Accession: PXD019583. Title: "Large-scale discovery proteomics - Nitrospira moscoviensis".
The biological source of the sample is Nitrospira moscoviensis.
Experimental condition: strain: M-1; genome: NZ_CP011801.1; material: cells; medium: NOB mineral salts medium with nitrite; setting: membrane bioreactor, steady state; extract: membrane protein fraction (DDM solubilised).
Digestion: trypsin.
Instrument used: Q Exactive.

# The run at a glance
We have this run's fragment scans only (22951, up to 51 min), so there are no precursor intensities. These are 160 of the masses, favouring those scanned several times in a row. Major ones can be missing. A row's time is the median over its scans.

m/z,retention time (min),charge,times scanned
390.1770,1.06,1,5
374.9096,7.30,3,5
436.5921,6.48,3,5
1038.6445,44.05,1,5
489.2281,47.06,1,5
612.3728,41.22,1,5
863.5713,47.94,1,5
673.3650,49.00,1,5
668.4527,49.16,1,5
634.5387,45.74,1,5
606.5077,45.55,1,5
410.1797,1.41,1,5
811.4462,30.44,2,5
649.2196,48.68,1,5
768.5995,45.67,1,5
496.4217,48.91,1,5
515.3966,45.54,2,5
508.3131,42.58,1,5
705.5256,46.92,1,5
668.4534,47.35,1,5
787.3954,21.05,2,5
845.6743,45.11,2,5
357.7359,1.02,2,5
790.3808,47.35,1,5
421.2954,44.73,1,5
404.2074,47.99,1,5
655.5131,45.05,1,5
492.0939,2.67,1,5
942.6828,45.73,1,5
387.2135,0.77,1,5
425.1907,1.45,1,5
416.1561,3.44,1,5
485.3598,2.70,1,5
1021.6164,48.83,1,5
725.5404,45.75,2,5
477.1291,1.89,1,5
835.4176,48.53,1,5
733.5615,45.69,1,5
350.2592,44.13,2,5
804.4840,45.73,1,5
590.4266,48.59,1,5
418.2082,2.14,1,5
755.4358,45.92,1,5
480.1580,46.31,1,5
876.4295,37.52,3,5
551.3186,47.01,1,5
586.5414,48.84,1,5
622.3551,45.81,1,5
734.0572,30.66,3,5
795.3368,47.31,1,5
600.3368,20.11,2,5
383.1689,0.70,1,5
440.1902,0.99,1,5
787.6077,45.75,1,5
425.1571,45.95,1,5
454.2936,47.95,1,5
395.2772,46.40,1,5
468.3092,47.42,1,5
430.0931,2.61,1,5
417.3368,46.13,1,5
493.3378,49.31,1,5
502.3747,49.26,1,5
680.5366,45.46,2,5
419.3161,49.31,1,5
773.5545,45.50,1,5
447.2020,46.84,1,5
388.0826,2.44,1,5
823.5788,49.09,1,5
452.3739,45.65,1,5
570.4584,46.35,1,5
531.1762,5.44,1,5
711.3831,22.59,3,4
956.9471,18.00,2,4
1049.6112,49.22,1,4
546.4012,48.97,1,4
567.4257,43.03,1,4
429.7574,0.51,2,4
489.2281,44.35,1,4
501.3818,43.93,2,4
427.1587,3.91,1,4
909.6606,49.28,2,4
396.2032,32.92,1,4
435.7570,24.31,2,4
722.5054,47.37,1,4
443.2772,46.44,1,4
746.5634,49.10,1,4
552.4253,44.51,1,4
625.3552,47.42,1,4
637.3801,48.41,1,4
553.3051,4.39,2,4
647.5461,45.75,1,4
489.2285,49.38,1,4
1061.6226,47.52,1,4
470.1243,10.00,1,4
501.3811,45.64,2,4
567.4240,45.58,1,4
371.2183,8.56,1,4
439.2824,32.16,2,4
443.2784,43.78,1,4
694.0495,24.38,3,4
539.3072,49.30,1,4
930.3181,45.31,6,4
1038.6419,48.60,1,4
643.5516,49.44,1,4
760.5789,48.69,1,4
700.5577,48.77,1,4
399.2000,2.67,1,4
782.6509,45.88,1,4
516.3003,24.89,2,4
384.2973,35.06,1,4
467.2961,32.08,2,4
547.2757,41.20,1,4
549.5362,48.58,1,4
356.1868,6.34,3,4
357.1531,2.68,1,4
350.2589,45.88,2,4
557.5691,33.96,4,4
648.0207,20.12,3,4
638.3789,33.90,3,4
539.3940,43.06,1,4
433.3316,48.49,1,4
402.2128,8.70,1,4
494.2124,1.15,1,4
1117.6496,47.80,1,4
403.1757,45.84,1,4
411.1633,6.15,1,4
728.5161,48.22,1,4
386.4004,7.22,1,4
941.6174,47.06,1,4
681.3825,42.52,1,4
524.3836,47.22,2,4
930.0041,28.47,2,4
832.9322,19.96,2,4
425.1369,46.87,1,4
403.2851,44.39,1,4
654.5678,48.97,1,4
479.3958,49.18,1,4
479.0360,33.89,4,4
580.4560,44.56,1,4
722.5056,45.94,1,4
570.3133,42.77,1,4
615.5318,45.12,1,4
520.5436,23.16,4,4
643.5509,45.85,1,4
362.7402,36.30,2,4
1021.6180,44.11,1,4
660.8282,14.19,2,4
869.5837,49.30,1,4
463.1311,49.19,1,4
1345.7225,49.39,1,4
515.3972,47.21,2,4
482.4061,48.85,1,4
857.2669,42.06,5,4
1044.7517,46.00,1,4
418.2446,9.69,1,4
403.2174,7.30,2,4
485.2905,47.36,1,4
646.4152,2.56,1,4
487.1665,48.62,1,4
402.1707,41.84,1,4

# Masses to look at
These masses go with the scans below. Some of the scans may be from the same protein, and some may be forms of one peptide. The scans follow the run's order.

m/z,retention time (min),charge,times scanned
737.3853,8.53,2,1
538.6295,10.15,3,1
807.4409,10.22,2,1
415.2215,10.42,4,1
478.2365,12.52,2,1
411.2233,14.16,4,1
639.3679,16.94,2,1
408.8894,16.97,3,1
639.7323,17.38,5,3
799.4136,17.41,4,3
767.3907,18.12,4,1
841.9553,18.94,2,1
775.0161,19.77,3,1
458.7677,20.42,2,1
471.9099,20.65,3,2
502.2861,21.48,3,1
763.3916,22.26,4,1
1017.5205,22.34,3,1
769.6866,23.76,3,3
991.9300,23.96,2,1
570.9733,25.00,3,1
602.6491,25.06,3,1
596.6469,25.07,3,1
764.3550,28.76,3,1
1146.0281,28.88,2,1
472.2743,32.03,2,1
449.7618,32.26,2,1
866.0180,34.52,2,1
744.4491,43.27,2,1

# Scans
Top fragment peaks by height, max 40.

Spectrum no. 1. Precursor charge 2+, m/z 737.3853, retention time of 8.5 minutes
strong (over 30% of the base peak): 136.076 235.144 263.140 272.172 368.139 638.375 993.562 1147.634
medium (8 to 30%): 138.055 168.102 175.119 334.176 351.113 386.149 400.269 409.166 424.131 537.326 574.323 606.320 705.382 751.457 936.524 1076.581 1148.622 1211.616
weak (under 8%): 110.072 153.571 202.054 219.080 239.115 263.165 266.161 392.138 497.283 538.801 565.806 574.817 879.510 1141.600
Proposed sequence: YVAM[Oxidation]GGQITHKPR
Confidence: 99%
Protein: Putative Nitrite oxidoreductase, cytochrome c containing membrane subunit (NITMOv2_3640, A0A0K2GHE3)
Labelled peaks: 110.072 (Imm-H) | 136.076 (Imm-Y) | 175.119 (y1) | 219.080 (internal AM[Oxidation]) | 235.144 (a2) | 239.115 (internal TH) | 263.140 (b2) | 266.161 (internal HK) | 272.172 (y2) | 334.176 (b3) | 400.269 (y3) | 497.283 (y9^2) | 537.326 (y4) | 574.323 (y11-CH4SO^2) | 606.320 (y11^2) | 638.375 (y5) | 705.382 (precursor-CH4SO^2) | 751.457 (y6) | 879.510 (y7) | 993.562 (y9) | 1147.634 (y11-CH4SO)

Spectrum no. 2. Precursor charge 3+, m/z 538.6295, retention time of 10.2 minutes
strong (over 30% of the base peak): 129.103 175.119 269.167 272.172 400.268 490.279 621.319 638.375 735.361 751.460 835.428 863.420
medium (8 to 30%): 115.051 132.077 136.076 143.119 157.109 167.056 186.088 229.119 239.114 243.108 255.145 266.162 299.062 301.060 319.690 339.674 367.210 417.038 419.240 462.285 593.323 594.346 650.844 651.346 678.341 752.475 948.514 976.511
Relative to scan 1, this peptide measures about 140.11 Da heavier. Shared peaks include that scan's y1, y2, y3, y5 and y6.
Proposed sequence: RYVAMGGQITHKPR
Confidence: 99%
Protein: Putative Nitrite oxidoreductase, cytochrome c containing membrane subunit (NITMOv2_3640, A0A0K2GHE3)
Labelled peaks: 115.051 (internal GG) | 136.076 (Imm-Y) | 157.109 (y1-H2O) | 175.119 (y1) | 186.088 (internal GQ) | 239.114 (internal TH) | 243.108 (internal GGQ) | 255.145 (y2-NH3) | 266.162 (internal HK) | 269.167 (y4^2) | 272.172 (y2) | 319.690 (y5^2) | 339.674 (b6^2) | 367.210 (internal THK) | 400.268 (y3) | 419.240 (b3) | 462.285 (a4) | 490.279 (b4) | 593.323 (a5) | 621.319 (b5) | 638.375 (y5) | 678.341 (b6) | 735.361 (b7) | 751.460 (y6) | 835.428 (a8) | 863.420 (b8) | 948.514 (a9) | 976.511 (b9)

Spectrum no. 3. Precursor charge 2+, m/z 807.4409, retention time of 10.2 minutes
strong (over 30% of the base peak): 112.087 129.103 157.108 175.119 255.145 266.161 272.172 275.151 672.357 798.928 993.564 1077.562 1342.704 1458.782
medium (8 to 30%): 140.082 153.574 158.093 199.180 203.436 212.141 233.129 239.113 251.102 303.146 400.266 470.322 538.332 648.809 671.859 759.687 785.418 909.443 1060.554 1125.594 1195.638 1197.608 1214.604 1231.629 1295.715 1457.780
Same neutral mass as scan 2, at another charge and at about the same time. Recurring here: that scan's y1, y2 and y3.
Proposed sequence: RYVAMGGQITHKPR
Confidence: 99%
Protein: Putative Nitrite oxidoreductase, cytochrome c containing membrane subunit (NITMOv2_3640, A0A0K2GHE3)
Labelled peaks: 112.087 (Imm-R-NH3) | 157.108 (y1-H2O) | 158.093 (y1-NH3) | 175.119 (y1) | 239.113 (internal TH) | 255.145 (y2-NH3) | 266.161 (internal HK) | 272.172 (y2) | 303.146 (b2-NH3) | 400.266 (y3) | 671.859 (b12^2) | 672.357 (b12^2+i) | 798.928 (precursor-NH3^2) | 993.564 (y9) | 1077.562 (b10) | 1195.638 (y11) | 1214.604 (b11) | 1342.704 (b12) | 1457.780 (y13)

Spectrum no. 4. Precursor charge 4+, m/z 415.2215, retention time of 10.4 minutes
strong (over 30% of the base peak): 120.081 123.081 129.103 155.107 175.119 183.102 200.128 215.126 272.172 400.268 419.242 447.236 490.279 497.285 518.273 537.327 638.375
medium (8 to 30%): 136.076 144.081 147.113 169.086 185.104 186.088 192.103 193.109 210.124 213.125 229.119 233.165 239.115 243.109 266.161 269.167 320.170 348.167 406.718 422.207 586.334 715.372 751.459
Compared with scan 3, the neutral mass is about 43.99 Da heavier. The peaks in common include scan 3's y1, y2 and y3.
Proposed sequence: [Formyl]-RYVAM[Oxidation]GGQITHKPR
Confidence: 85%
Other candidates: another sequence or form, probability 15%
Protein: Putative Nitrite oxidoreductase, cytochrome c containing membrane subunit (NITMOv2_3640, A0A0K2GHE3)
Labelled peaks: 136.076 (Imm-Y) | 175.119 (y1) | 185.104 (b1) | 186.088 (internal GQ) | 239.115 (internal TH) | 243.109 (internal GGQ) | 266.161 (internal HK) | 269.167 (y4^2) | 272.172 (y2) | 320.170 (a2) | 348.167 (b2) | 400.268 (y3) | 419.242 (a3) | 447.236 (b3) | 490.279 (a4) | 497.285 (y9^2) | 518.273 (b4) | 537.327 (y4) | 638.375 (y5) | 751.459 (y6)

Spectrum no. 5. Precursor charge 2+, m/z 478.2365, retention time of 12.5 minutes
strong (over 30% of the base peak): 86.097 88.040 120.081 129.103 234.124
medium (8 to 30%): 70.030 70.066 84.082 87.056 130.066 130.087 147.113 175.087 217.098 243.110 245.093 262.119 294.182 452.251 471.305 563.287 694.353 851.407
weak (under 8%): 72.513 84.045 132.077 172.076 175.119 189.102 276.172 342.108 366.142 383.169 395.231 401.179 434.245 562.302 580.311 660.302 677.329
Proposed sequence: NFNQGTFK
Confidence: 99%
Protein: Putative Nitrite oxidoreductase, cytochrome c containing membrane subunit (NITMOv2_3640, A0A0K2GHE3)
Labelled peaks: 84.045 (Imm-Q-NH3) | 84.082 (Imm-K-NH3) | 87.056 (a1) | 120.081 (Imm-F) | 129.103 (y1-H2O) | 130.087 (y1-NH3) | 147.113 (y1) | 234.124 (a2) | 243.110 (internal NQ) | 245.093 (b2-NH3) | 262.119 (b2) | 276.172 (y2-H2O) | 294.182 (y2) | 395.231 (y3) | 401.179 (internal NQGT) | 434.245 (y4-H2O) | 452.251 (y4) | 562.302 (y5-H2O) | 563.287 (y5-NH3) | 580.311 (y5) | 677.329 (y6-NH3) | 694.353 (y6)

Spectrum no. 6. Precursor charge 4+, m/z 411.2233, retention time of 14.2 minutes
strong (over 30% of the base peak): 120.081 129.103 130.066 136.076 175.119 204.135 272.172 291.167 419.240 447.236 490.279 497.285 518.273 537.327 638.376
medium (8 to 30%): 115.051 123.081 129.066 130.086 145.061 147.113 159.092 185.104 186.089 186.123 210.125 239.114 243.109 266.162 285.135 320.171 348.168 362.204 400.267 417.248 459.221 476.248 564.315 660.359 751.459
Compared with scan 4, this peptide measures about 15.99 Da lighter. The peaks in common include that scan's b4, y1, y2, y3, y4, y5, y6 and y9^2.
Proposed sequence: [Formyl]-RYVAMGGQITHKPR
Confidence: 85%
Other candidates: another sequence or form, probability 15%
Protein: Putative Nitrite oxidoreductase, cytochrome c containing membrane subunit (NITMOv2_3640, A0A0K2GHE3)
Labelled peaks: 115.051 (internal GG) | 136.076 (Imm-Y) | 175.119 (y1) | 185.104 (b1) | 186.089 (internal GQ) | 239.114 (internal TH) | 243.109 (internal GGQ) | 266.162 (internal HK) | 272.172 (y2) | 320.171 (a2) | 348.168 (b2) | 400.267 (y3) | 419.240 (a3) | 447.236 (b3) | 490.279 (a4) | 497.285 (y9^2) | 518.273 (b4) | 537.327 (y4) | 638.376 (y5) | 751.459 (y6)

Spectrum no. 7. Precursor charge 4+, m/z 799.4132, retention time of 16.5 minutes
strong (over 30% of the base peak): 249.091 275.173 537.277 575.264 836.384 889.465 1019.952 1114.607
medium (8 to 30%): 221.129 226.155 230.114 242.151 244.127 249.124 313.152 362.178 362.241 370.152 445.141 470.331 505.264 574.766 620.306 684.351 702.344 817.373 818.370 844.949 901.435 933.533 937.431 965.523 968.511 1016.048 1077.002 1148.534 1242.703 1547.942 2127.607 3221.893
Proposed sequence: FTDKQSETQTVLQM[Oxidation]ADLKPKPATEESKK
Confidence: 90%
Protein: Putative Nitrite oxidoreductase, cytochrome c containing membrane subunit (NITMOv2_3640, A0A0K2GHE3)
Labelled peaks: 221.129 (a2) | 226.155 (internal KP) | 230.114 (internal TQ) | 242.151 (internal LQ) | 249.124 (b2) | 362.241 (y3) | 574.766 (b10-H2O^2) | 575.264 (b10-NH3^2) | 620.306 (b5) | 818.370 (b7-H2O) | 836.384 (b7) | 844.949 (y15^2) | 889.465 (y8) | 937.431 (b8) | 965.523 (y17^2) | 1114.607 (y10) | 1148.534 (b10-H2O) | 1242.703 (y11)

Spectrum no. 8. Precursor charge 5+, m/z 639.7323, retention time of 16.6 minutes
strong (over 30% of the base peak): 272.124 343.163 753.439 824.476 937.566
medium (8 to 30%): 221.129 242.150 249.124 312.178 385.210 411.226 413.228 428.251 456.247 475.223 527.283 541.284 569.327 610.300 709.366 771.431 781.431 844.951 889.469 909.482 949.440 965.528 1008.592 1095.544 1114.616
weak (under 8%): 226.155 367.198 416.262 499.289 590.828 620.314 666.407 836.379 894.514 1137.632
Same neutral mass as scan 7, in a different charge state and at about the same time. Shared peaks include scan 7's b2, b5, b7, y8, y10, y15^2 and y17^2.
Proposed sequence: FTDKQSETQTVLQM[Oxidation]ADLKPKPATEESKK
Confidence: 90%
Protein: Putative Nitrite oxidoreductase, cytochrome c containing membrane subunit (NITMOv2_3640, A0A0K2GHE3)
Labelled peaks: 221.129 (a2) | 249.124 (b2) | 475.223 (b4-NH3) | 620.314 (b5) | 771.431 (y14^2) | 836.379 (b7) | 844.951 (y15^2) | 889.469 (y8) | 965.528 (y17^2) | 1114.616 (y10)

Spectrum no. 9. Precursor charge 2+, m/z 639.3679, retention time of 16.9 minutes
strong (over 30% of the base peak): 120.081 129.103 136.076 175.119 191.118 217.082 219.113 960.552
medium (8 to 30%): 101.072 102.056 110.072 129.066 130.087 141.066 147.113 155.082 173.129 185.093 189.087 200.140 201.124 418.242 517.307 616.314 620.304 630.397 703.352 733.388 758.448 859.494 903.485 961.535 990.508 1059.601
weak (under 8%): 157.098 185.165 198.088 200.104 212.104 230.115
Proposed sequence: AFVTTQLVKDR
Confidence: 99%
Protein: Putative Nitrite oxidoreductase, cytochrome c containing membrane subunit (NITMOv2_3640, A0A0K2GHE3)
Labelled peaks: 101.072 (Imm-Q) | 120.081 (Imm-F) | 173.129 (internal VT-CO) | 175.119 (y1) | 191.118 (a2) | 201.124 (internal VT) | 212.104 (internal TQ-H2O) | 219.113 (b2) | 230.115 (internal TQ) | 418.242 (y3) | 517.307 (y4) | 630.397 (y5) | 758.448 (y6) | 859.494 (y7) | 960.552 (y8) | 1059.601 (y9)

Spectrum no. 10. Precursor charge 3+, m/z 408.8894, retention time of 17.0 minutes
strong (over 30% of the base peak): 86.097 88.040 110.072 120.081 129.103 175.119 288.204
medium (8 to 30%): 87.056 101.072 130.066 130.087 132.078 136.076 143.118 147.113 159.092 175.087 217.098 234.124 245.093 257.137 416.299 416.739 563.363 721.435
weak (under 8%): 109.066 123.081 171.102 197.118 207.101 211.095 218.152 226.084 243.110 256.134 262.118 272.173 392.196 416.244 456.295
Compared with scan 5, this peptide measures about 269.19 Da heavier. The peaks in common include that scan's b2. Shifted by that mass: that scan's y1 to 416.299 (y3 here), y2 to 563.363 (y4 here), y4 to 721.435 (y6 here).
Proposed sequence: NFNQGTFKIR
Confidence: 99%
Protein: Putative Nitrite oxidoreductase, cytochrome c containing membrane subunit (NITMOv2_3640, A0A0K2GHE3)
Labelled peaks: 86.097 (Imm-L/I) | 87.056 (a1) | 101.072 (Imm-Q) | 120.081 (Imm-F) | 175.119 (y1) | 234.124 (a2) | 243.110 (internal NQ) | 245.093 (b2-NH3) | 262.118 (b2) | 288.204 (y2) | 416.244 (y7-H2O^2) | 416.299 (y3) | 416.739 (y7-NH3^2) | 563.363 (y4) | 721.435 (y6)

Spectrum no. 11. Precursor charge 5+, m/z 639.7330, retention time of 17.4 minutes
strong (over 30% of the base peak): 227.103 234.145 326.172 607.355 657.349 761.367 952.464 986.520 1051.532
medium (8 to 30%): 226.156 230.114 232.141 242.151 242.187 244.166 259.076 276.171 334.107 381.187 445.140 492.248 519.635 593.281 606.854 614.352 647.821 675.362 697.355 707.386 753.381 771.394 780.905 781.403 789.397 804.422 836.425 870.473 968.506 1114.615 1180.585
Proposed sequence: KFTDKQSETQTVLQM[Oxidation]ADLKPKPATEESK
Confidence: 90%
Protein: Putative Nitrite oxidoreductase, cytochrome c containing membrane subunit (NITMOv2_3640, A0A0K2GHE3)
Labelled peaks: 234.145 (y2) | 276.171 (b2) | 334.107 (internal M[Oxidation]AD) | 381.187 (y7^2) | 492.248 (b4) | 593.281 (y5) | 614.352 (y11^2) | 647.821 (b11^2) | 697.355 (b12^2) | 707.386 (y13^2) | 761.367 (y7) | 780.905 (y14^2) | 781.403 (y14^2+i) | 836.425 (y15-NH3^2) | 968.506 (y9-H2O) | 986.520 (y9) | 1114.615 (y10)

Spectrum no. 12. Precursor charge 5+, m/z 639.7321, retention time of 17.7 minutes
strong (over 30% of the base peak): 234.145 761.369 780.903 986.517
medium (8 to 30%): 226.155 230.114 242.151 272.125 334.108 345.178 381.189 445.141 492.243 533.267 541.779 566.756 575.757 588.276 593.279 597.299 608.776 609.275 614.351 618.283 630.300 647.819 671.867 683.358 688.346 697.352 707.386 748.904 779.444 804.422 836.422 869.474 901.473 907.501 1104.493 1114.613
The same precursor as scan 11 and at about the same time. Shared peaks include that scan's y5, y7, y7^2, y9, y10, y11^2, y13^2 and y14^2.
Proposed sequence: KFTDKQSETQTVLQM[Oxidation]ADLKPKPATEESK
Confidence: 99%
Protein: Putative Nitrite oxidoreductase, cytochrome c containing membrane subunit (NITMOv2_3640, A0A0K2GHE3)
Labelled peaks: 226.155 (internal KP) | 230.114 (internal TQ) | 234.145 (y2) | 242.151 (internal LQ) | 334.108 (internal M[Oxidation]AD) | 345.178 (y3-H2O) | 381.189 (y7^2) | 492.243 (b4) | 533.267 (b9^2) | 593.279 (y5) | 597.299 (b10^2) | 614.351 (y11^2) | 647.819 (b11^2) | 671.867 (y12^2) | 688.346 (b12-H2O^2) | 697.352 (b12^2) | 707.386 (y13^2) | 748.904 (y14-CH4SO^2) | 761.369 (y7) | 780.903 (y14^2) | 836.422 (y15-NH3^2) | 869.474 (y16-CH4SO^2) | 901.473 (y16^2) | 986.517 (y9) | 1114.613 (y10)

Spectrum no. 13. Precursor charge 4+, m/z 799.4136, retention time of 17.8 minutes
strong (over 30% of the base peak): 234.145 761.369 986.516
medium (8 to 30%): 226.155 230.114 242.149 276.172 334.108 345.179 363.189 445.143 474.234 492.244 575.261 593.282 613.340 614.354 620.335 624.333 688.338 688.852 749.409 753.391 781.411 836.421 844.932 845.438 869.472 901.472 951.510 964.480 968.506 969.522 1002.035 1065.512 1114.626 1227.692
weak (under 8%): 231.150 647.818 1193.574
The same neutral mass as scan 12, at another charge and at about the same time. The peaks in common include scan 12's b11^2, y2, y5, y7, y9, y10, y11^2 and y16^2.
Proposed sequence: KFTDKQSETQTVLQM[Oxidation]ADLKPKPATEESK
Confidence: 99%
Protein: Putative Nitrite oxidoreductase, cytochrome c containing membrane subunit (NITMOv2_3640, A0A0K2GHE3)
Labelled peaks: 226.155 (internal KP) | 230.114 (internal TQ) | 234.145 (y2) | 242.149 (internal LQ) | 276.172 (b2) | 334.108 (internal M[Oxidation]AD) | 345.179 (y3-H2O) | 363.189 (y3) | 474.234 (b4-H2O) | 492.244 (b4) | 575.261 (y5-H2O) | 593.282 (y5) | 614.354 (y11^2) | 620.335 (b5) | 624.333 (internal PKPATE) | 647.818 (b11^2) | 688.338 (b12-H2O^2) | 761.369 (y7) | 836.421 (y15-NH3^2) | 844.932 (y15^2) | 845.438 (y15^2+i) | 869.472 (y16-CH4SO^2) | 901.472 (y16^2) | 964.480 (b8) | 968.506 (y9-H2O) | 986.516 (y9) | 1065.512 (b9) | 1114.626 (y10) | 1193.574 (b10) | 1227.692 (y11)

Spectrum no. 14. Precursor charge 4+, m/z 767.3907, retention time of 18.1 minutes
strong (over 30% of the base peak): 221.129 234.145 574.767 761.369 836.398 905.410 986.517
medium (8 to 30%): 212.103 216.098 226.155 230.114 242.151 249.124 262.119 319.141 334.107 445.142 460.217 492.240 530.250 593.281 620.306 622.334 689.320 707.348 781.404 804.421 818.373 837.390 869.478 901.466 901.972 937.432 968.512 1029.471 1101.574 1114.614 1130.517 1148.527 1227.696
Against scan 7, the neutral mass is about 128.09 Da lighter. The peaks in common include that scan's b2, b5 and b8. Moved by the same mass, divided by the ion's charge: that scan's y3 to 234.145 (y2 here), y8 to 761.369 (y7 here), y10 to 986.517 (y9 here), y11 to 1114.614 (y10 here), y17^2 to 901.466 (y16^2 here).
Proposed sequence: FTDKQSETQTVLQM[Oxidation]ADLKPKPATEESK
Confidence: 90%
Protein: Putative Nitrite oxidoreductase, cytochrome c containing membrane subunit (NITMOv2_3640, A0A0K2GHE3)
Labelled peaks: 212.103 (internal TQ-H2O) | 216.098 (internal QS) | 221.129 (a2) | 226.155 (internal KP) | 230.114 (internal TQ) | 234.145 (y2) | 242.151 (internal LQ) | 249.124 (b2) | 334.107 (internal M[Oxidation]AD) | 460.217 (b8-H2O^2) | 574.767 (b10-H2O^2) | 593.281 (y5) | 620.306 (b5) | 689.320 (b6-H2O) | 761.369 (y7) | 818.373 (b7-H2O) | 869.478 (y16-CH4SO^2) | 901.466 (y16^2) | 901.972 (y16^2+i) | 937.432 (b8) | 968.512 (y9-H2O) | 986.517 (y9) | 1114.614 (y10) | 1148.527 (b10-H2O) | 1227.696 (y11)

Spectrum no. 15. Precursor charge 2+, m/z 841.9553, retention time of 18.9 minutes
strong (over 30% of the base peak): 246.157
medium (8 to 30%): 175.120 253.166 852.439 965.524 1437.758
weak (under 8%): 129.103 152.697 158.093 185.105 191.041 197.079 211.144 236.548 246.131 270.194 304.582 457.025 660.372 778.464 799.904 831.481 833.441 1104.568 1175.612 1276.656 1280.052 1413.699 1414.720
Proposed sequence: IRHTASGELPLFDAR
Confidence: 99%
Protein: Putative Nitrite oxidoreductase, cytochrome c containing membrane subunit (NITMOv2_3640, A0A0K2GHE3)
Labelled peaks: 158.093 (y1-NH3) | 175.120 (y1) | 211.144 (internal LP) | 246.157 (y2) | 253.166 (b2-NH3) | 270.194 (b2) | 831.481 (y7) | 833.441 (precursor-NH3^2) | 852.439 (b8) | 965.524 (b9) | 1104.568 (y10) | 1175.612 (y11) | 1276.656 (y12) | 1413.699 (y13) | 1437.758 (b13)

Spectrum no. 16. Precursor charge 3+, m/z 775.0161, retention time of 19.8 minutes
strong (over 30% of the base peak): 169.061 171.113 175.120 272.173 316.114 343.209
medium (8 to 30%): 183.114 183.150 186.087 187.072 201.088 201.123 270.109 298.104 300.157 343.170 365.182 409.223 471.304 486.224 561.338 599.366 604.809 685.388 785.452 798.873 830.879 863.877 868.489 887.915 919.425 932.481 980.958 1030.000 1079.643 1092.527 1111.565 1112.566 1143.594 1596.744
Proposed sequence: AVEGEISADM[Oxidation]ENEM[Oxidation]WQKAPR
Confidence: 99%
Protein: Putative Nitrite oxidoreductase, cytochrome c containing membrane subunit (NITMOv2_3640, A0A0K2GHE3)
Labelled peaks: 169.061 (internal EG-H2O) | 171.113 (b2) | 175.120 (y1) | 183.114 (internal IS-H2O) | 187.072 (internal EG) | 201.123 (internal IS) | 272.173 (y2) | 298.104 (internal EGE-H2O) | 300.157 (b3) | 316.114 (internal EGE) | 343.209 (y3) | 471.304 (y4) | 486.224 (b5) | 599.366 (y5) | 785.452 (y6) | 919.425 (y15^2) | 932.481 (y7) | 1111.565 (y9-CH4SO) | 1112.566 (y9-CH4SO+i)

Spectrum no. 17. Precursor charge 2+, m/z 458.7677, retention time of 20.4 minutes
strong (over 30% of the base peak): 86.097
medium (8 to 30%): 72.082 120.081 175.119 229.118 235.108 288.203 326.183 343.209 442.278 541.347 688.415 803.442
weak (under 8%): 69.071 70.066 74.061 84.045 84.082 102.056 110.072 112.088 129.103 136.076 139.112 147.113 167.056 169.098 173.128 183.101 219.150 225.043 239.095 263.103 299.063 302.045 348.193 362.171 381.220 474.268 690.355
Proposed sequence: IN[Deamidated]FVVPAR
Confidence: 99%
Protein: Putative Nitrite oxidoreductase, cytochrome c containing membrane subunit (NITMOv2_3640, A0A0K2GHE3)
Labelled peaks: 70.066 (Imm-P) | 72.082 (Imm-V) | 86.097 (Imm-L/I) | 112.088 (Imm-R-NH3) | 120.081 (Imm-F) | 169.098 (internal PA) | 175.119 (y1) | 229.118 (b2) | 235.108 (internal N[Deamidated]F-CO) | 263.103 (internal N[Deamidated]F) | 326.183 (y3-NH3) | 343.209 (y3) | 348.193 (a3) | 362.171 (internal N[Deamidated]FV) | 442.278 (y4) | 541.347 (y5) | 688.415 (y6) | 803.442 (y7)

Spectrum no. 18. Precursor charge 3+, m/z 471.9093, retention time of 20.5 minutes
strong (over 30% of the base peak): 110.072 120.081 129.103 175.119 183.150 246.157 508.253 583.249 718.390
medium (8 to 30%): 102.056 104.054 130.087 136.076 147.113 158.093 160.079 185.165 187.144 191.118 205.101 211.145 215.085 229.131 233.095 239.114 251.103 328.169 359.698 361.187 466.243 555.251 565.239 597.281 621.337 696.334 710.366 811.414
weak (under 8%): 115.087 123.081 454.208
Compared with scan 15, this peptide measures about 269.19 Da lighter. The peaks in common include scan 15's y1 and y2. Moved by the same mass: scan 15's b8 to 583.249 (b6 here), b9 to 696.334 (b7 here).
Proposed sequence: HTASGELPLFDAR
Confidence: 99%
Protein: Putative Nitrite oxidoreductase, cytochrome c containing membrane subunit (NITMOv2_3640, A0A0K2GHE3)
Labelled peaks: 102.056 (Imm-E) | 110.072 (Imm-H) | 120.081 (Imm-F) | 158.093 (y1-NH3) | 175.119 (y1) | 183.150 (internal LP-CO) | 211.145 (internal LP) | 229.131 (y2-NH3) | 239.114 (b2) | 246.157 (y2) | 359.698 (y6^2) | 361.187 (y3) | 454.208 (b5) | 508.253 (y4) | 555.251 (a6) | 565.239 (b6-H2O) | 583.249 (b6) | 621.337 (y5) | 696.334 (b7) | 718.390 (y6)

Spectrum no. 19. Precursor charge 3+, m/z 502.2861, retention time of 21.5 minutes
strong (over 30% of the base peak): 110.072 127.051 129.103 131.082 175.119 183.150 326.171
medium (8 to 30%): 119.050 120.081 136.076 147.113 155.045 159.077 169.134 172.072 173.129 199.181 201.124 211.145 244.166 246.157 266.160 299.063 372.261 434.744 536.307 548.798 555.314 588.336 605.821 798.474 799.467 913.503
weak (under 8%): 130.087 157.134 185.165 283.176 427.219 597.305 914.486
Proposed sequence: GNPLPIDPLTDKPK
Confidence: 99%
Protein: Putative Nitrite oxidoreductase, cytochrome c containing membrane subunit (NITMOv2_3640, A0A0K2GHE3)
Labelled peaks: 129.103 (y1-H2O) | 130.087 (y1-NH3) | 147.113 (y1) | 155.045 (b2-NH3) | 172.072 (b2) | 244.166 (y2) | 372.261 (y3) | 588.336 (y5) | 798.474 (y7) | 913.503 (y8)

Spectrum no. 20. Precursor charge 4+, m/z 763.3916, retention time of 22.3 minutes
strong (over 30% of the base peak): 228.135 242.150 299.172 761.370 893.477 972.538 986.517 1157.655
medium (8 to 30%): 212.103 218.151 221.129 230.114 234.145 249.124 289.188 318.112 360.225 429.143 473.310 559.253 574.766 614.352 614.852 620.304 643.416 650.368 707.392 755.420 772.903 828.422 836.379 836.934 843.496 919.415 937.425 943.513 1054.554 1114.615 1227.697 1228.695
Compared with scan 14, this peptide measures about 16.00 Da lighter. Recurring here: scan 14's b2, b5, b8, y2, y7, y9, y10 and y11. Moved by the same mass, divided by the ion's charge: that scan's y16^2 to 893.477.
Proposed sequence: FTDKQSETQTVLQMADLKPKPATEESK
Confidence: 99%
Protein: Putative Nitrite oxidoreductase, cytochrome c containing membrane subunit (NITMOv2_3640, A0A0K2GHE3)
Labelled peaks: 212.103 (internal TQ-H2O) | 221.129 (a2) | 230.114 (internal TQ) | 234.145 (y2) | 242.150 (internal LQ) | 249.124 (b2) | 318.112 (internal MAD) | 574.766 (b10-H2O^2) | 614.352 (y11^2) | 614.852 (y11^2+i) | 620.304 (b5) | 761.370 (y7) | 772.903 (y14^2) | 828.422 (y15-NH3^2) | 836.379 (b7) | 836.934 (y15^2) | 893.477 (y16^2) | 919.415 (b8-H2O) | 937.425 (b8) | 986.517 (y9) | 1114.615 (y10) | 1227.697 (y11) | 1228.695 (y11+i)

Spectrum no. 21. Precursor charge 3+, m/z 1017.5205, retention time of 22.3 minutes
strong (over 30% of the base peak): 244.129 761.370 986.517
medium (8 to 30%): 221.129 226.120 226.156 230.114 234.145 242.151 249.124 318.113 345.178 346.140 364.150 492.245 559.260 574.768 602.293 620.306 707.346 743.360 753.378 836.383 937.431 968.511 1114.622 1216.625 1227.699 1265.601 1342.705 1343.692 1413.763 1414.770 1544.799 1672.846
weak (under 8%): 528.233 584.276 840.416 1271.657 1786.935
The same neutral mass as scan 20, at another charge and at about the same time. Shared peaks include that scan's b5, b7, b8, y2, y7, y9, y10 and y11.
Proposed sequence: FTDKQSETQTVLQMADLKPKPATEESK
Confidence: 99%
Protein: Putative Nitrite oxidoreductase, cytochrome c containing membrane subunit (NITMOv2_3640, A0A0K2GHE3)
Labelled peaks: 221.129 (a2) | 226.156 (internal KP) | 230.114 (internal TQ) | 234.145 (y2) | 242.151 (internal LQ) | 244.129 (internal DK) | 249.124 (b2) | 318.113 (internal MAD) | 345.178 (y3-H2O) | 346.140 (b3-H2O) | 364.150 (b3) | 492.245 (b4) | 528.233 (internal PATEE) | 574.768 (b10-H2O^2) | 602.293 (b5-H2O) | 620.306 (b5) | 707.346 (b6) | 743.360 (y7-H2O) | 761.370 (y7) | 836.383 (b7) | 937.431 (b8) | 968.511 (y9-H2O) | 986.517 (y9) | 1114.622 (y10) | 1227.699 (y11) | 1265.601 (b11) | 1271.657 (b23-NH3^2) | 1342.705 (y12) | 1413.763 (y13) | 1414.770 (y13+i) | 1544.799 (y14) | 1672.846 (y15)

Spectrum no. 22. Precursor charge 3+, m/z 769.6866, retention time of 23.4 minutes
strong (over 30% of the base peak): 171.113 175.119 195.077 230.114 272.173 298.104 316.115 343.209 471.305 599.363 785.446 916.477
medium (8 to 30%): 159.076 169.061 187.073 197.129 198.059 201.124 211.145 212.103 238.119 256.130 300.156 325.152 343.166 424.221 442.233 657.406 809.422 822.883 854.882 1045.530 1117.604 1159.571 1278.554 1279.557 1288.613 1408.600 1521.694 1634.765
Relative to scan 16, this peptide measures about 15.99 Da lighter. The peaks in common include scan 16's b2, b3, y1, y2, y3, y4, y5 and y6. Moved by the same mass: that scan's y7 to 916.477.
Proposed sequence: AVEGEISADM[Oxidation]ENEMWQKAPR
Confidence: 99%
Protein: Putative Nitrite oxidoreductase, cytochrome c containing membrane subunit (NITMOv2_3640, A0A0K2GHE3)
Labelled peaks: 159.076 (internal SA) | 169.061 (internal EG-H2O) | 171.113 (b2) | 175.119 (y1) | 187.073 (internal EG) | 201.124 (internal IS) | 272.173 (y2) | 298.104 (internal EGE-H2O) | 300.156 (b3) | 316.115 (internal EGE) | 343.209 (y3) | 471.305 (y4) | 599.363 (y5) | 785.446 (y6) | 822.883 (y14-CH4SO^2) | 854.882 (y14^2) | 916.477 (y7) | 1045.530 (y8) | 1159.571 (y9) | 1288.613 (y10)

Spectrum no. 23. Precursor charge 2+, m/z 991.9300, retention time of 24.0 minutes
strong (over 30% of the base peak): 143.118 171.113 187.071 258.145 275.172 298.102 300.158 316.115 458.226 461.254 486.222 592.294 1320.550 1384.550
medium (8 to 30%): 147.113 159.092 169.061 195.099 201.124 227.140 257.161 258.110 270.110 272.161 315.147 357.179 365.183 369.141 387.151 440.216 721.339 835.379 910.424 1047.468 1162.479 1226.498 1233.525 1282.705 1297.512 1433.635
Relative to scan 22, the neutral mass is about 324.19 Da lighter. The peaks in common include scan 22's b2 and b3. Shifted by that mass: that scan's y4 to 147.113 (y1 here), y5 to 275.172 (y2 here), y6 to 461.254 (y3 here), y7 to 592.294 (y4 here), y8 to 721.339 (y5 here).
Proposed sequence: AVEGEISADM[Oxidation]ENEMWQK
Confidence: 99%
Protein: Putative Nitrite oxidoreductase, cytochrome c containing membrane subunit (NITMOv2_3640, A0A0K2GHE3)
Labelled peaks: 143.118 (a2) | 147.113 (y1) | 159.092 (Imm-W) | 169.061 (internal EG-H2O) | 171.113 (b2) | 187.071 (internal EG) | 201.124 (internal IS) | 257.161 (y2-H2O) | 258.145 (y2-NH3) | 272.161 (a3) | 275.172 (y2) | 298.102 (internal EGE-H2O) | 300.158 (b3) | 315.147 (internal WQ) | 316.115 (internal EGE) | 357.179 (b4) | 458.226 (a5) | 461.254 (y3) | 486.222 (b5) | 592.294 (y4) | 721.339 (y5) | 835.379 (y6) | 1047.468 (y8-CH4SO) | 1226.498 (y9) | 1233.525 (y10-CH4SO) | 1297.512 (y10) | 1320.550 (y11-CH4SO) | 1384.550 (y11) | 1433.635 (y12-CH4SO)

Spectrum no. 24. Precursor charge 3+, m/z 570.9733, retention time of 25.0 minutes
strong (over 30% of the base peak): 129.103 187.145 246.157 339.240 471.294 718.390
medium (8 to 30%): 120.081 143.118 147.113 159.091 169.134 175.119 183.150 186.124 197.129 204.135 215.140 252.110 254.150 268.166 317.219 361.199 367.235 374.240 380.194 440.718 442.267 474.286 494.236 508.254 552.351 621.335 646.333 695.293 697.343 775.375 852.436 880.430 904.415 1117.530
Proposed sequence: none found

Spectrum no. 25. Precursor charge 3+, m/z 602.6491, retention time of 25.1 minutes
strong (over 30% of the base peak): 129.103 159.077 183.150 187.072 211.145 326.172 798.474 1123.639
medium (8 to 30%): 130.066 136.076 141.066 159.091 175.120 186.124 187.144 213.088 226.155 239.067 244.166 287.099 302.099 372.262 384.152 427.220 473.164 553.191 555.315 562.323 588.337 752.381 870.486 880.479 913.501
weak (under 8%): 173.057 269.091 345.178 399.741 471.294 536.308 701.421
Compared with scan 19, this peptide measures about 301.09 Da heavier. Shared peaks include scan 19's y2, y3, y5, y7 and y8. Moved by the same mass: scan 19's b2 to 473.164 (b5 here).
Proposed sequence: DADGNPLPIDPLTDKPK
Confidence: 99%
Protein: Putative Nitrite oxidoreductase, cytochrome c containing membrane subunit (NITMOv2_3640, A0A0K2GHE3)
Labelled peaks: 129.103 (y1-H2O) | 159.077 (a2) | 173.057 (internal DG) | 183.150 (internal PL-CO) | 187.072 (b2) | 211.145 (internal PL) | 213.088 (internal DP) | 226.155 (y2-H2O) | 244.166 (y2) | 287.099 (internal DGN) | 302.099 (b3) | 326.172 (internal PID) | 345.178 (internal TDK) | 372.262 (y3) | 384.152 (internal DGNP) | 399.741 (y7^2) | 427.220 (internal DPLT) | 473.164 (b5) | 536.308 (internal PLPID) | 553.191 (b6-NH3) | 555.315 (internal PLTDK) | 562.323 (y10^2) | 588.337 (y5) | 701.421 (y6) | 798.474 (y7) | 913.501 (y8) | 1123.639 (y10)

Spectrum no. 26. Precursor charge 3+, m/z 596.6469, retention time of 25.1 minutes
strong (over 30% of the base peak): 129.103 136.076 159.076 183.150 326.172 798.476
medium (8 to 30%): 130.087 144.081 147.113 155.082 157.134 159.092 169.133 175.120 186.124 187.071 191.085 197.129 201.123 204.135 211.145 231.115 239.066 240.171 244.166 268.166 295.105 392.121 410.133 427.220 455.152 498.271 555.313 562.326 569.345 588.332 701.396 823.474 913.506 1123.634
Against scan 25, this peptide measures about 18.01 Da lighter. Recurring here: that scan's b2, y2, y5, y7, y8, y10 and y10^2. Shifted by that mass: scan 25's b5 to 455.152.
Proposed sequence: DAD[Dehydrated]GNPLPIDPLTDKPK
Confidence: 80%
Other candidates: another sequence or form, probability 20%
Protein: Putative Nitrite oxidoreductase, cytochrome c containing membrane subunit (NITMOv2_3640, A0A0K2GHE3), if the peptide is right
Labelled peaks: 129.103 (y1-H2O) | 130.087 (y1-NH3) | 147.113 (y1) | 159.076 (a2) | 187.071 (b2) | 244.166 (y2) | 326.172 (internal PID) | 427.220 (internal DPLT) | 455.152 (b5) | 555.313 (internal PLTDK) | 562.326 (y10^2) | 588.332 (y5) | 798.476 (y7) | 913.506 (y8) | 1123.634 (y10)

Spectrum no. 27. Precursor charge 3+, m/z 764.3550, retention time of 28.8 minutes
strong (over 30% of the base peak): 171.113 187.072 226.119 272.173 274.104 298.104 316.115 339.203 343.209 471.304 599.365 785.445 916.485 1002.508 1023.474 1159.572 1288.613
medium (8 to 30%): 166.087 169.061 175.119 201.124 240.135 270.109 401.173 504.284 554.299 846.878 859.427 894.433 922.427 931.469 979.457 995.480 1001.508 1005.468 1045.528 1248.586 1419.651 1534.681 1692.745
Against scan 22, this peptide measures about 15.99 Da lighter. Shared peaks include that scan's y3, y4, y5, y6, y7, y8, y9 and y10. Moved by the same mass, divided by the ion's charge: that scan's y14^2 to 846.878.
Proposed sequence: AVEGEISADMENEMWQKAPR
Confidence: 99%
Protein: Putative Nitrite oxidoreductase, cytochrome c containing membrane subunit (NITMOv2_3640, A0A0K2GHE3)
Labelled peaks: 169.061 (internal EG-H2O) | 171.113 (b2) | 175.119 (y1) | 187.072 (internal EG) | 201.124 (internal IS) | 272.173 (y2) | 274.104 (internal SAD) | 298.104 (internal EGE-H2O) | 316.115 (internal EGE) | 343.209 (y3) | 471.304 (y4) | 599.365 (y5) | 785.445 (y6) | 846.878 (y14^2) | 916.485 (y7) | 1045.528 (y8) | 1159.572 (y9) | 1288.613 (y10) | 1419.651 (y11) | 1534.681 (y12) | 1692.745 (y14)

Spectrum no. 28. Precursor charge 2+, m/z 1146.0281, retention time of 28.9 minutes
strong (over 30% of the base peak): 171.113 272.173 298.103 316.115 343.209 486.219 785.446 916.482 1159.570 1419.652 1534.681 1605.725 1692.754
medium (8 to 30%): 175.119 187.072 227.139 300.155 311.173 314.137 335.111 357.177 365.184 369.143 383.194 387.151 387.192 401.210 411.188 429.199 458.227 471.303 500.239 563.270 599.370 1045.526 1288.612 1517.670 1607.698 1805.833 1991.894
Same neutral mass as scan 27, at another charge and at about the same time. Shared peaks include that scan's y6, y7, y8, y9, y10, y11, y12 and y14.
Proposed sequence: AVEGEISADMENEMWQKAPR
Confidence: 99%
Protein: Putative Nitrite oxidoreductase, cytochrome c containing membrane subunit (NITMOv2_3640, A0A0K2GHE3)
Labelled peaks: 171.113 (b2) | 175.119 (y1) | 187.072 (internal EG) | 272.173 (y2) | 298.103 (internal EGE-H2O) | 300.155 (b3) | 316.115 (internal EGE) | 343.209 (y3) | 357.177 (b4) | 429.199 (internal EGEI) | 458.227 (a5) | 471.303 (y4) | 486.219 (b5) | 599.370 (y5) | 785.446 (y6) | 916.482 (y7) | 1045.526 (y8) | 1159.570 (y9) | 1288.612 (y10) | 1419.652 (y11) | 1517.670 (y12-NH3) | 1534.681 (y12) | 1605.725 (y13) | 1692.754 (y14) | 1805.833 (y15) | 1991.894 (y17)

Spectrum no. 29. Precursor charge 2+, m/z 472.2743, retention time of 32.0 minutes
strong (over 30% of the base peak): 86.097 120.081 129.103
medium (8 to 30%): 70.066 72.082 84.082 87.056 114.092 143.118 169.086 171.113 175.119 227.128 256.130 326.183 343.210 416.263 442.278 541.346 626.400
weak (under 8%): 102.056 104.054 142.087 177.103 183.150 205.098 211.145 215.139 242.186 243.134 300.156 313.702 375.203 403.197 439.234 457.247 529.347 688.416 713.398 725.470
Relative to scan 17, the neutral mass is about 27.01 Da heavier. Shared peaks include scan 17's y1, y3, y4, y5 and y6. Shifted by that mass: that scan's b2 to 256.130.
Proposed sequence: [Formyl]-INFVVPAR
Confidence: 90%
Protein: Putative Nitrite oxidoreductase, cytochrome c containing membrane subunit (NITMOv2_3640, A0A0K2GHE3)
Labelled peaks: 70.066 (Imm-P) | 72.082 (Imm-V) | 86.097 (Imm-L/I) | 87.056 (Imm-N) | 114.092 (a1) | 120.081 (Imm-F) | 142.087 (b1) | 175.119 (y1) | 256.130 (b2) | 326.183 (y3-NH3) | 343.210 (y3) | 375.203 (a3) | 403.197 (b3) | 442.278 (y4) | 541.346 (y5) | 688.416 (y6)

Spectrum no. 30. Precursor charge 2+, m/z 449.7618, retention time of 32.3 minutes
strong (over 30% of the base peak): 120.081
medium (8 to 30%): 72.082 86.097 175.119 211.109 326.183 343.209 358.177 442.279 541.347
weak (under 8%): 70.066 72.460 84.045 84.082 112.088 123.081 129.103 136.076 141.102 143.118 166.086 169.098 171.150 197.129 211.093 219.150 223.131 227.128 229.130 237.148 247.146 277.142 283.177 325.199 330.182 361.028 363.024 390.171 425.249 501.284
Relative to scan 17, this peptide measures about 18.01 Da lighter. Recurring here: that scan's y1, y3, y4 and y5. Shifted by that mass: that scan's b2 to 211.109.
Proposed sequence: IN[Ammonia-loss]FVVPAR
Confidence: 70%
Other candidates: another sequence or form, probability 30%
Protein: Putative Nitrite oxidoreductase, cytochrome c containing membrane subunit (NITMOv2_3640, A0A0K2GHE3), if the peptide is right
Labelled peaks: 70.066 (Imm-P) | 72.082 (Imm-V) | 86.097 (Imm-L/I) | 112.088 (Imm-R-NH3) | 120.081 (Imm-F) | 141.102 (internal PA-CO) | 169.098 (internal PA) | 175.119 (y1) | 197.129 (internal VP) | 211.109 (b2) | 219.150 (internal FV-CO) | 229.130 (y2-NH3) | 247.146 (internal FV) | 325.199 (y3-H2O) | 326.183 (y3-NH3) | 330.182 (a3) | 343.209 (y3) | 358.177 (b3) | 425.249 (y4-NH3) | 442.279 (y4) | 541.347 (y5)

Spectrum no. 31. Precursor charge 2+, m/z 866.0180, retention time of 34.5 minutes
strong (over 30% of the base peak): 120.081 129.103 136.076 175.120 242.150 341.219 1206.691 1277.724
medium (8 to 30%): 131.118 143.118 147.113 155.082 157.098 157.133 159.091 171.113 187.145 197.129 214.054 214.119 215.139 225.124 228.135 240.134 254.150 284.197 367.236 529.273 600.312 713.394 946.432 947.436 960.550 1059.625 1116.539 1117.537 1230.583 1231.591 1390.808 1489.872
Against scan 9, this peptide measures about 453.30 Da heavier. The peaks in common include scan 9's y1, y8 and y9.
Proposed sequence: LQVLAFVTTQLVKDR
Confidence: 99%
Protein: Putative Nitrite oxidoreductase, cytochrome c containing membrane subunit (NITMOv2_3640, A0A0K2GHE3)
Labelled peaks: 120.081 (Imm-F) | 175.120 (y1) | 225.124 (b2-NH3) | 228.135 (internal QV) | 242.150 (b2) | 284.197 (internal VLA) | 341.219 (b3) | 960.550 (y8) | 1059.625 (y9) | 1206.691 (y10) | 1277.724 (y11) | 1390.808 (y12) | 1489.872 (y13)

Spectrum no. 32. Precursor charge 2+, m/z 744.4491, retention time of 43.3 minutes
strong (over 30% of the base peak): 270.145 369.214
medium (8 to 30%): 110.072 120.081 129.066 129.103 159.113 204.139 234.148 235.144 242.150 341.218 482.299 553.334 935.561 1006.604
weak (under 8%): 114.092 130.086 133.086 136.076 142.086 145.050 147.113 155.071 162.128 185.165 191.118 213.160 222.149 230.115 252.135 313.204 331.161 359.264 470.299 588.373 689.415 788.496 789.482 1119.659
Proposed sequence: [Formyl]-LQVLAFVTTQLVK
Confidence: 90%
Protein: Putative Nitrite oxidoreductase, cytochrome c containing membrane subunit (NITMOv2_3640, A0A0K2GHE3)
Labelled peaks: 114.092 (a1) | 120.081 (Imm-F) | 129.103 (y1-H2O) | 130.086 (y1-NH3) | 142.086 (b1) | 147.113 (y1) | 185.165 (internal VL-CO) | 213.160 (internal VL) | 230.115 (internal TQ) | 242.150 (a2) | 252.135 (b2-H2O) | 270.145 (b2) | 331.161 (internal TTQ) | 341.218 (a3) | 359.264 (y3) | 369.214 (b3) | 470.299 (y4-NH3) | 482.299 (b4) | 553.334 (b5) | 588.373 (y5) | 689.415 (y6) | 788.496 (y7) | 935.561 (y8) | 1006.604 (y9)

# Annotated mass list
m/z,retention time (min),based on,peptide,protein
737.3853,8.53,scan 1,YVAM[Oxidation]GGQITHKPR,"Putative Nitrite oxidoreductase, cytochrome c containing membrane subunit (A0A0K2GHE3)"
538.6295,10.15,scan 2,RYVAMGGQITHKPR,"Putative Nitrite oxidoreductase, cytochrome c containing membrane subunit (A0A0K2GHE3)"
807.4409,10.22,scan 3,RYVAMGGQITHKPR,"Putative Nitrite oxidoreductase, cytochrome c containing membrane subunit (A0A0K2GHE3)"
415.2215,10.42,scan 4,[Formyl]-RYVAM[Oxidation]GGQITHKPR,"Putative Nitrite oxidoreductase, cytochrome c containing membrane subunit (A0A0K2GHE3)"
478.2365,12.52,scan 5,NFNQGTFK,"Putative Nitrite oxidoreductase, cytochrome c containing membrane subunit (A0A0K2GHE3)"
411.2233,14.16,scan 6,[Formyl]-RYVAMGGQITHKPR,"Putative Nitrite oxidoreductase, cytochrome c containing membrane subunit (A0A0K2GHE3)"
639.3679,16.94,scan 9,AFVTTQLVKDR,"Putative Nitrite oxidoreductase, cytochrome c containing membrane subunit (A0A0K2GHE3)"
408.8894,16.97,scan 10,NFNQGTFKIR,"Putative Nitrite oxidoreductase, cytochrome c containing membrane subunit (A0A0K2GHE3)"
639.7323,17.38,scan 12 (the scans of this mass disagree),KFTDKQSETQTVLQM[Oxidation]ADLKPKPATEESK,"Putative Nitrite oxidoreductase, cytochrome c containing membrane subunit (A0A0K2GHE3)"
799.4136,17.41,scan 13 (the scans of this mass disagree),KFTDKQSETQTVLQM[Oxidation]ADLKPKPATEESK,"Putative Nitrite oxidoreductase, cytochrome c containing membrane subunit (A0A0K2GHE3)"
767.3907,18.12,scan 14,FTDKQSETQTVLQM[Oxidation]ADLKPKPATEESK,"Putative Nitrite oxidoreductase, cytochrome c containing membrane subunit (A0A0K2GHE3)"
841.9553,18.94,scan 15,IRHTASGELPLFDAR,"Putative Nitrite oxidoreductase, cytochrome c containing membrane subunit (A0A0K2GHE3)"
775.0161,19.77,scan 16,AVEGEISADM[Oxidation]ENEM[Oxidation]WQKAPR,"Putative Nitrite oxidoreductase, cytochrome c containing membrane subunit (A0A0K2GHE3)"
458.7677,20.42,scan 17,IN[Deamidated]FVVPAR,"Putative Nitrite oxidoreductase, cytochrome c containing membrane subunit (A0A0K2GHE3)"
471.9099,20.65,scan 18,HTASGELPLFDAR,"Putative Nitrite oxidoreductase, cytochrome c containing membrane subunit (A0A0K2GHE3)"
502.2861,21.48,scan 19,GNPLPIDPLTDKPK,"Putative Nitrite oxidoreductase, cytochrome c containing membrane subunit (A0A0K2GHE3)"
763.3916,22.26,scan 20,FTDKQSETQTVLQMADLKPKPATEESK,"Putative Nitrite oxidoreductase, cytochrome c containing membrane subunit (A0A0K2GHE3)"
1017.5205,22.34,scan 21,FTDKQSETQTVLQMADLKPKPATEESK,"Putative Nitrite oxidoreductase, cytochrome c containing membrane subunit (A0A0K2GHE3)"
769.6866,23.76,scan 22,AVEGEISADM[Oxidation]ENEMWQKAPR,"Putative Nitrite oxidoreductase, cytochrome c containing membrane subunit (A0A0K2GHE3)"
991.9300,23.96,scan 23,AVEGEISADM[Oxidation]ENEMWQK,"Putative Nitrite oxidoreductase, cytochrome c containing membrane subunit (A0A0K2GHE3)"
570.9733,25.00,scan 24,no label,-
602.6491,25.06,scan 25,DADGNPLPIDPLTDKPK,"Putative Nitrite oxidoreductase, cytochrome c containing membrane subunit (A0A0K2GHE3)"
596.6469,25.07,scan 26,DAD[Dehydrated]GNPLPIDPLTDKPK (uncertain),"Putative Nitrite oxidoreductase, cytochrome c containing membrane subunit (A0A0K2GHE3), if the peptide is right"
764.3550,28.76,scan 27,AVEGEISADMENEMWQKAPR,"Putative Nitrite oxidoreductase, cytochrome c containing membrane subunit (A0A0K2GHE3)"
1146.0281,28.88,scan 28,AVEGEISADMENEMWQKAPR,"Putative Nitrite oxidoreductase, cytochrome c containing membrane subunit (A0A0K2GHE3)"
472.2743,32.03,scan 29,[Formyl]-INFVVPAR,"Putative Nitrite oxidoreductase, cytochrome c containing membrane subunit (A0A0K2GHE3)"
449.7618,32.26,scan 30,IN[Ammonia-loss]FVVPAR (uncertain),"Putative Nitrite oxidoreductase, cytochrome c containing membrane subunit (A0A0K2GHE3), if the peptide is right"
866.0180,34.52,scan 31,LQVLAFVTTQLVKDR,"Putative Nitrite oxidoreductase, cytochrome c containing membrane subunit (A0A0K2GHE3)"
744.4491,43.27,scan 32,[Formyl]-LQVLAFVTTQLVK,"Putative Nitrite oxidoreductase, cytochrome c containing membrane subunit (A0A0K2GHE3)"

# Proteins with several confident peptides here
- Scans 1, 2, 3, 4, 5, 6, 7, 8, 9, 10, 11, 12, 13, 14, 15, 16, 17, 18, 19, 20, 21, 22, 23, 25, 27, 28, 29, 31 and 32: 17 peptides of Putative Nitrite oxidoreductase, cytochrome c containing membrane subunit (NITMOv2_3640, A0A0K2GHE3). These scans cover residues 89-111, 146-189 and 288-346 of its 591 residues. Scans 26 and 30 may belong here too.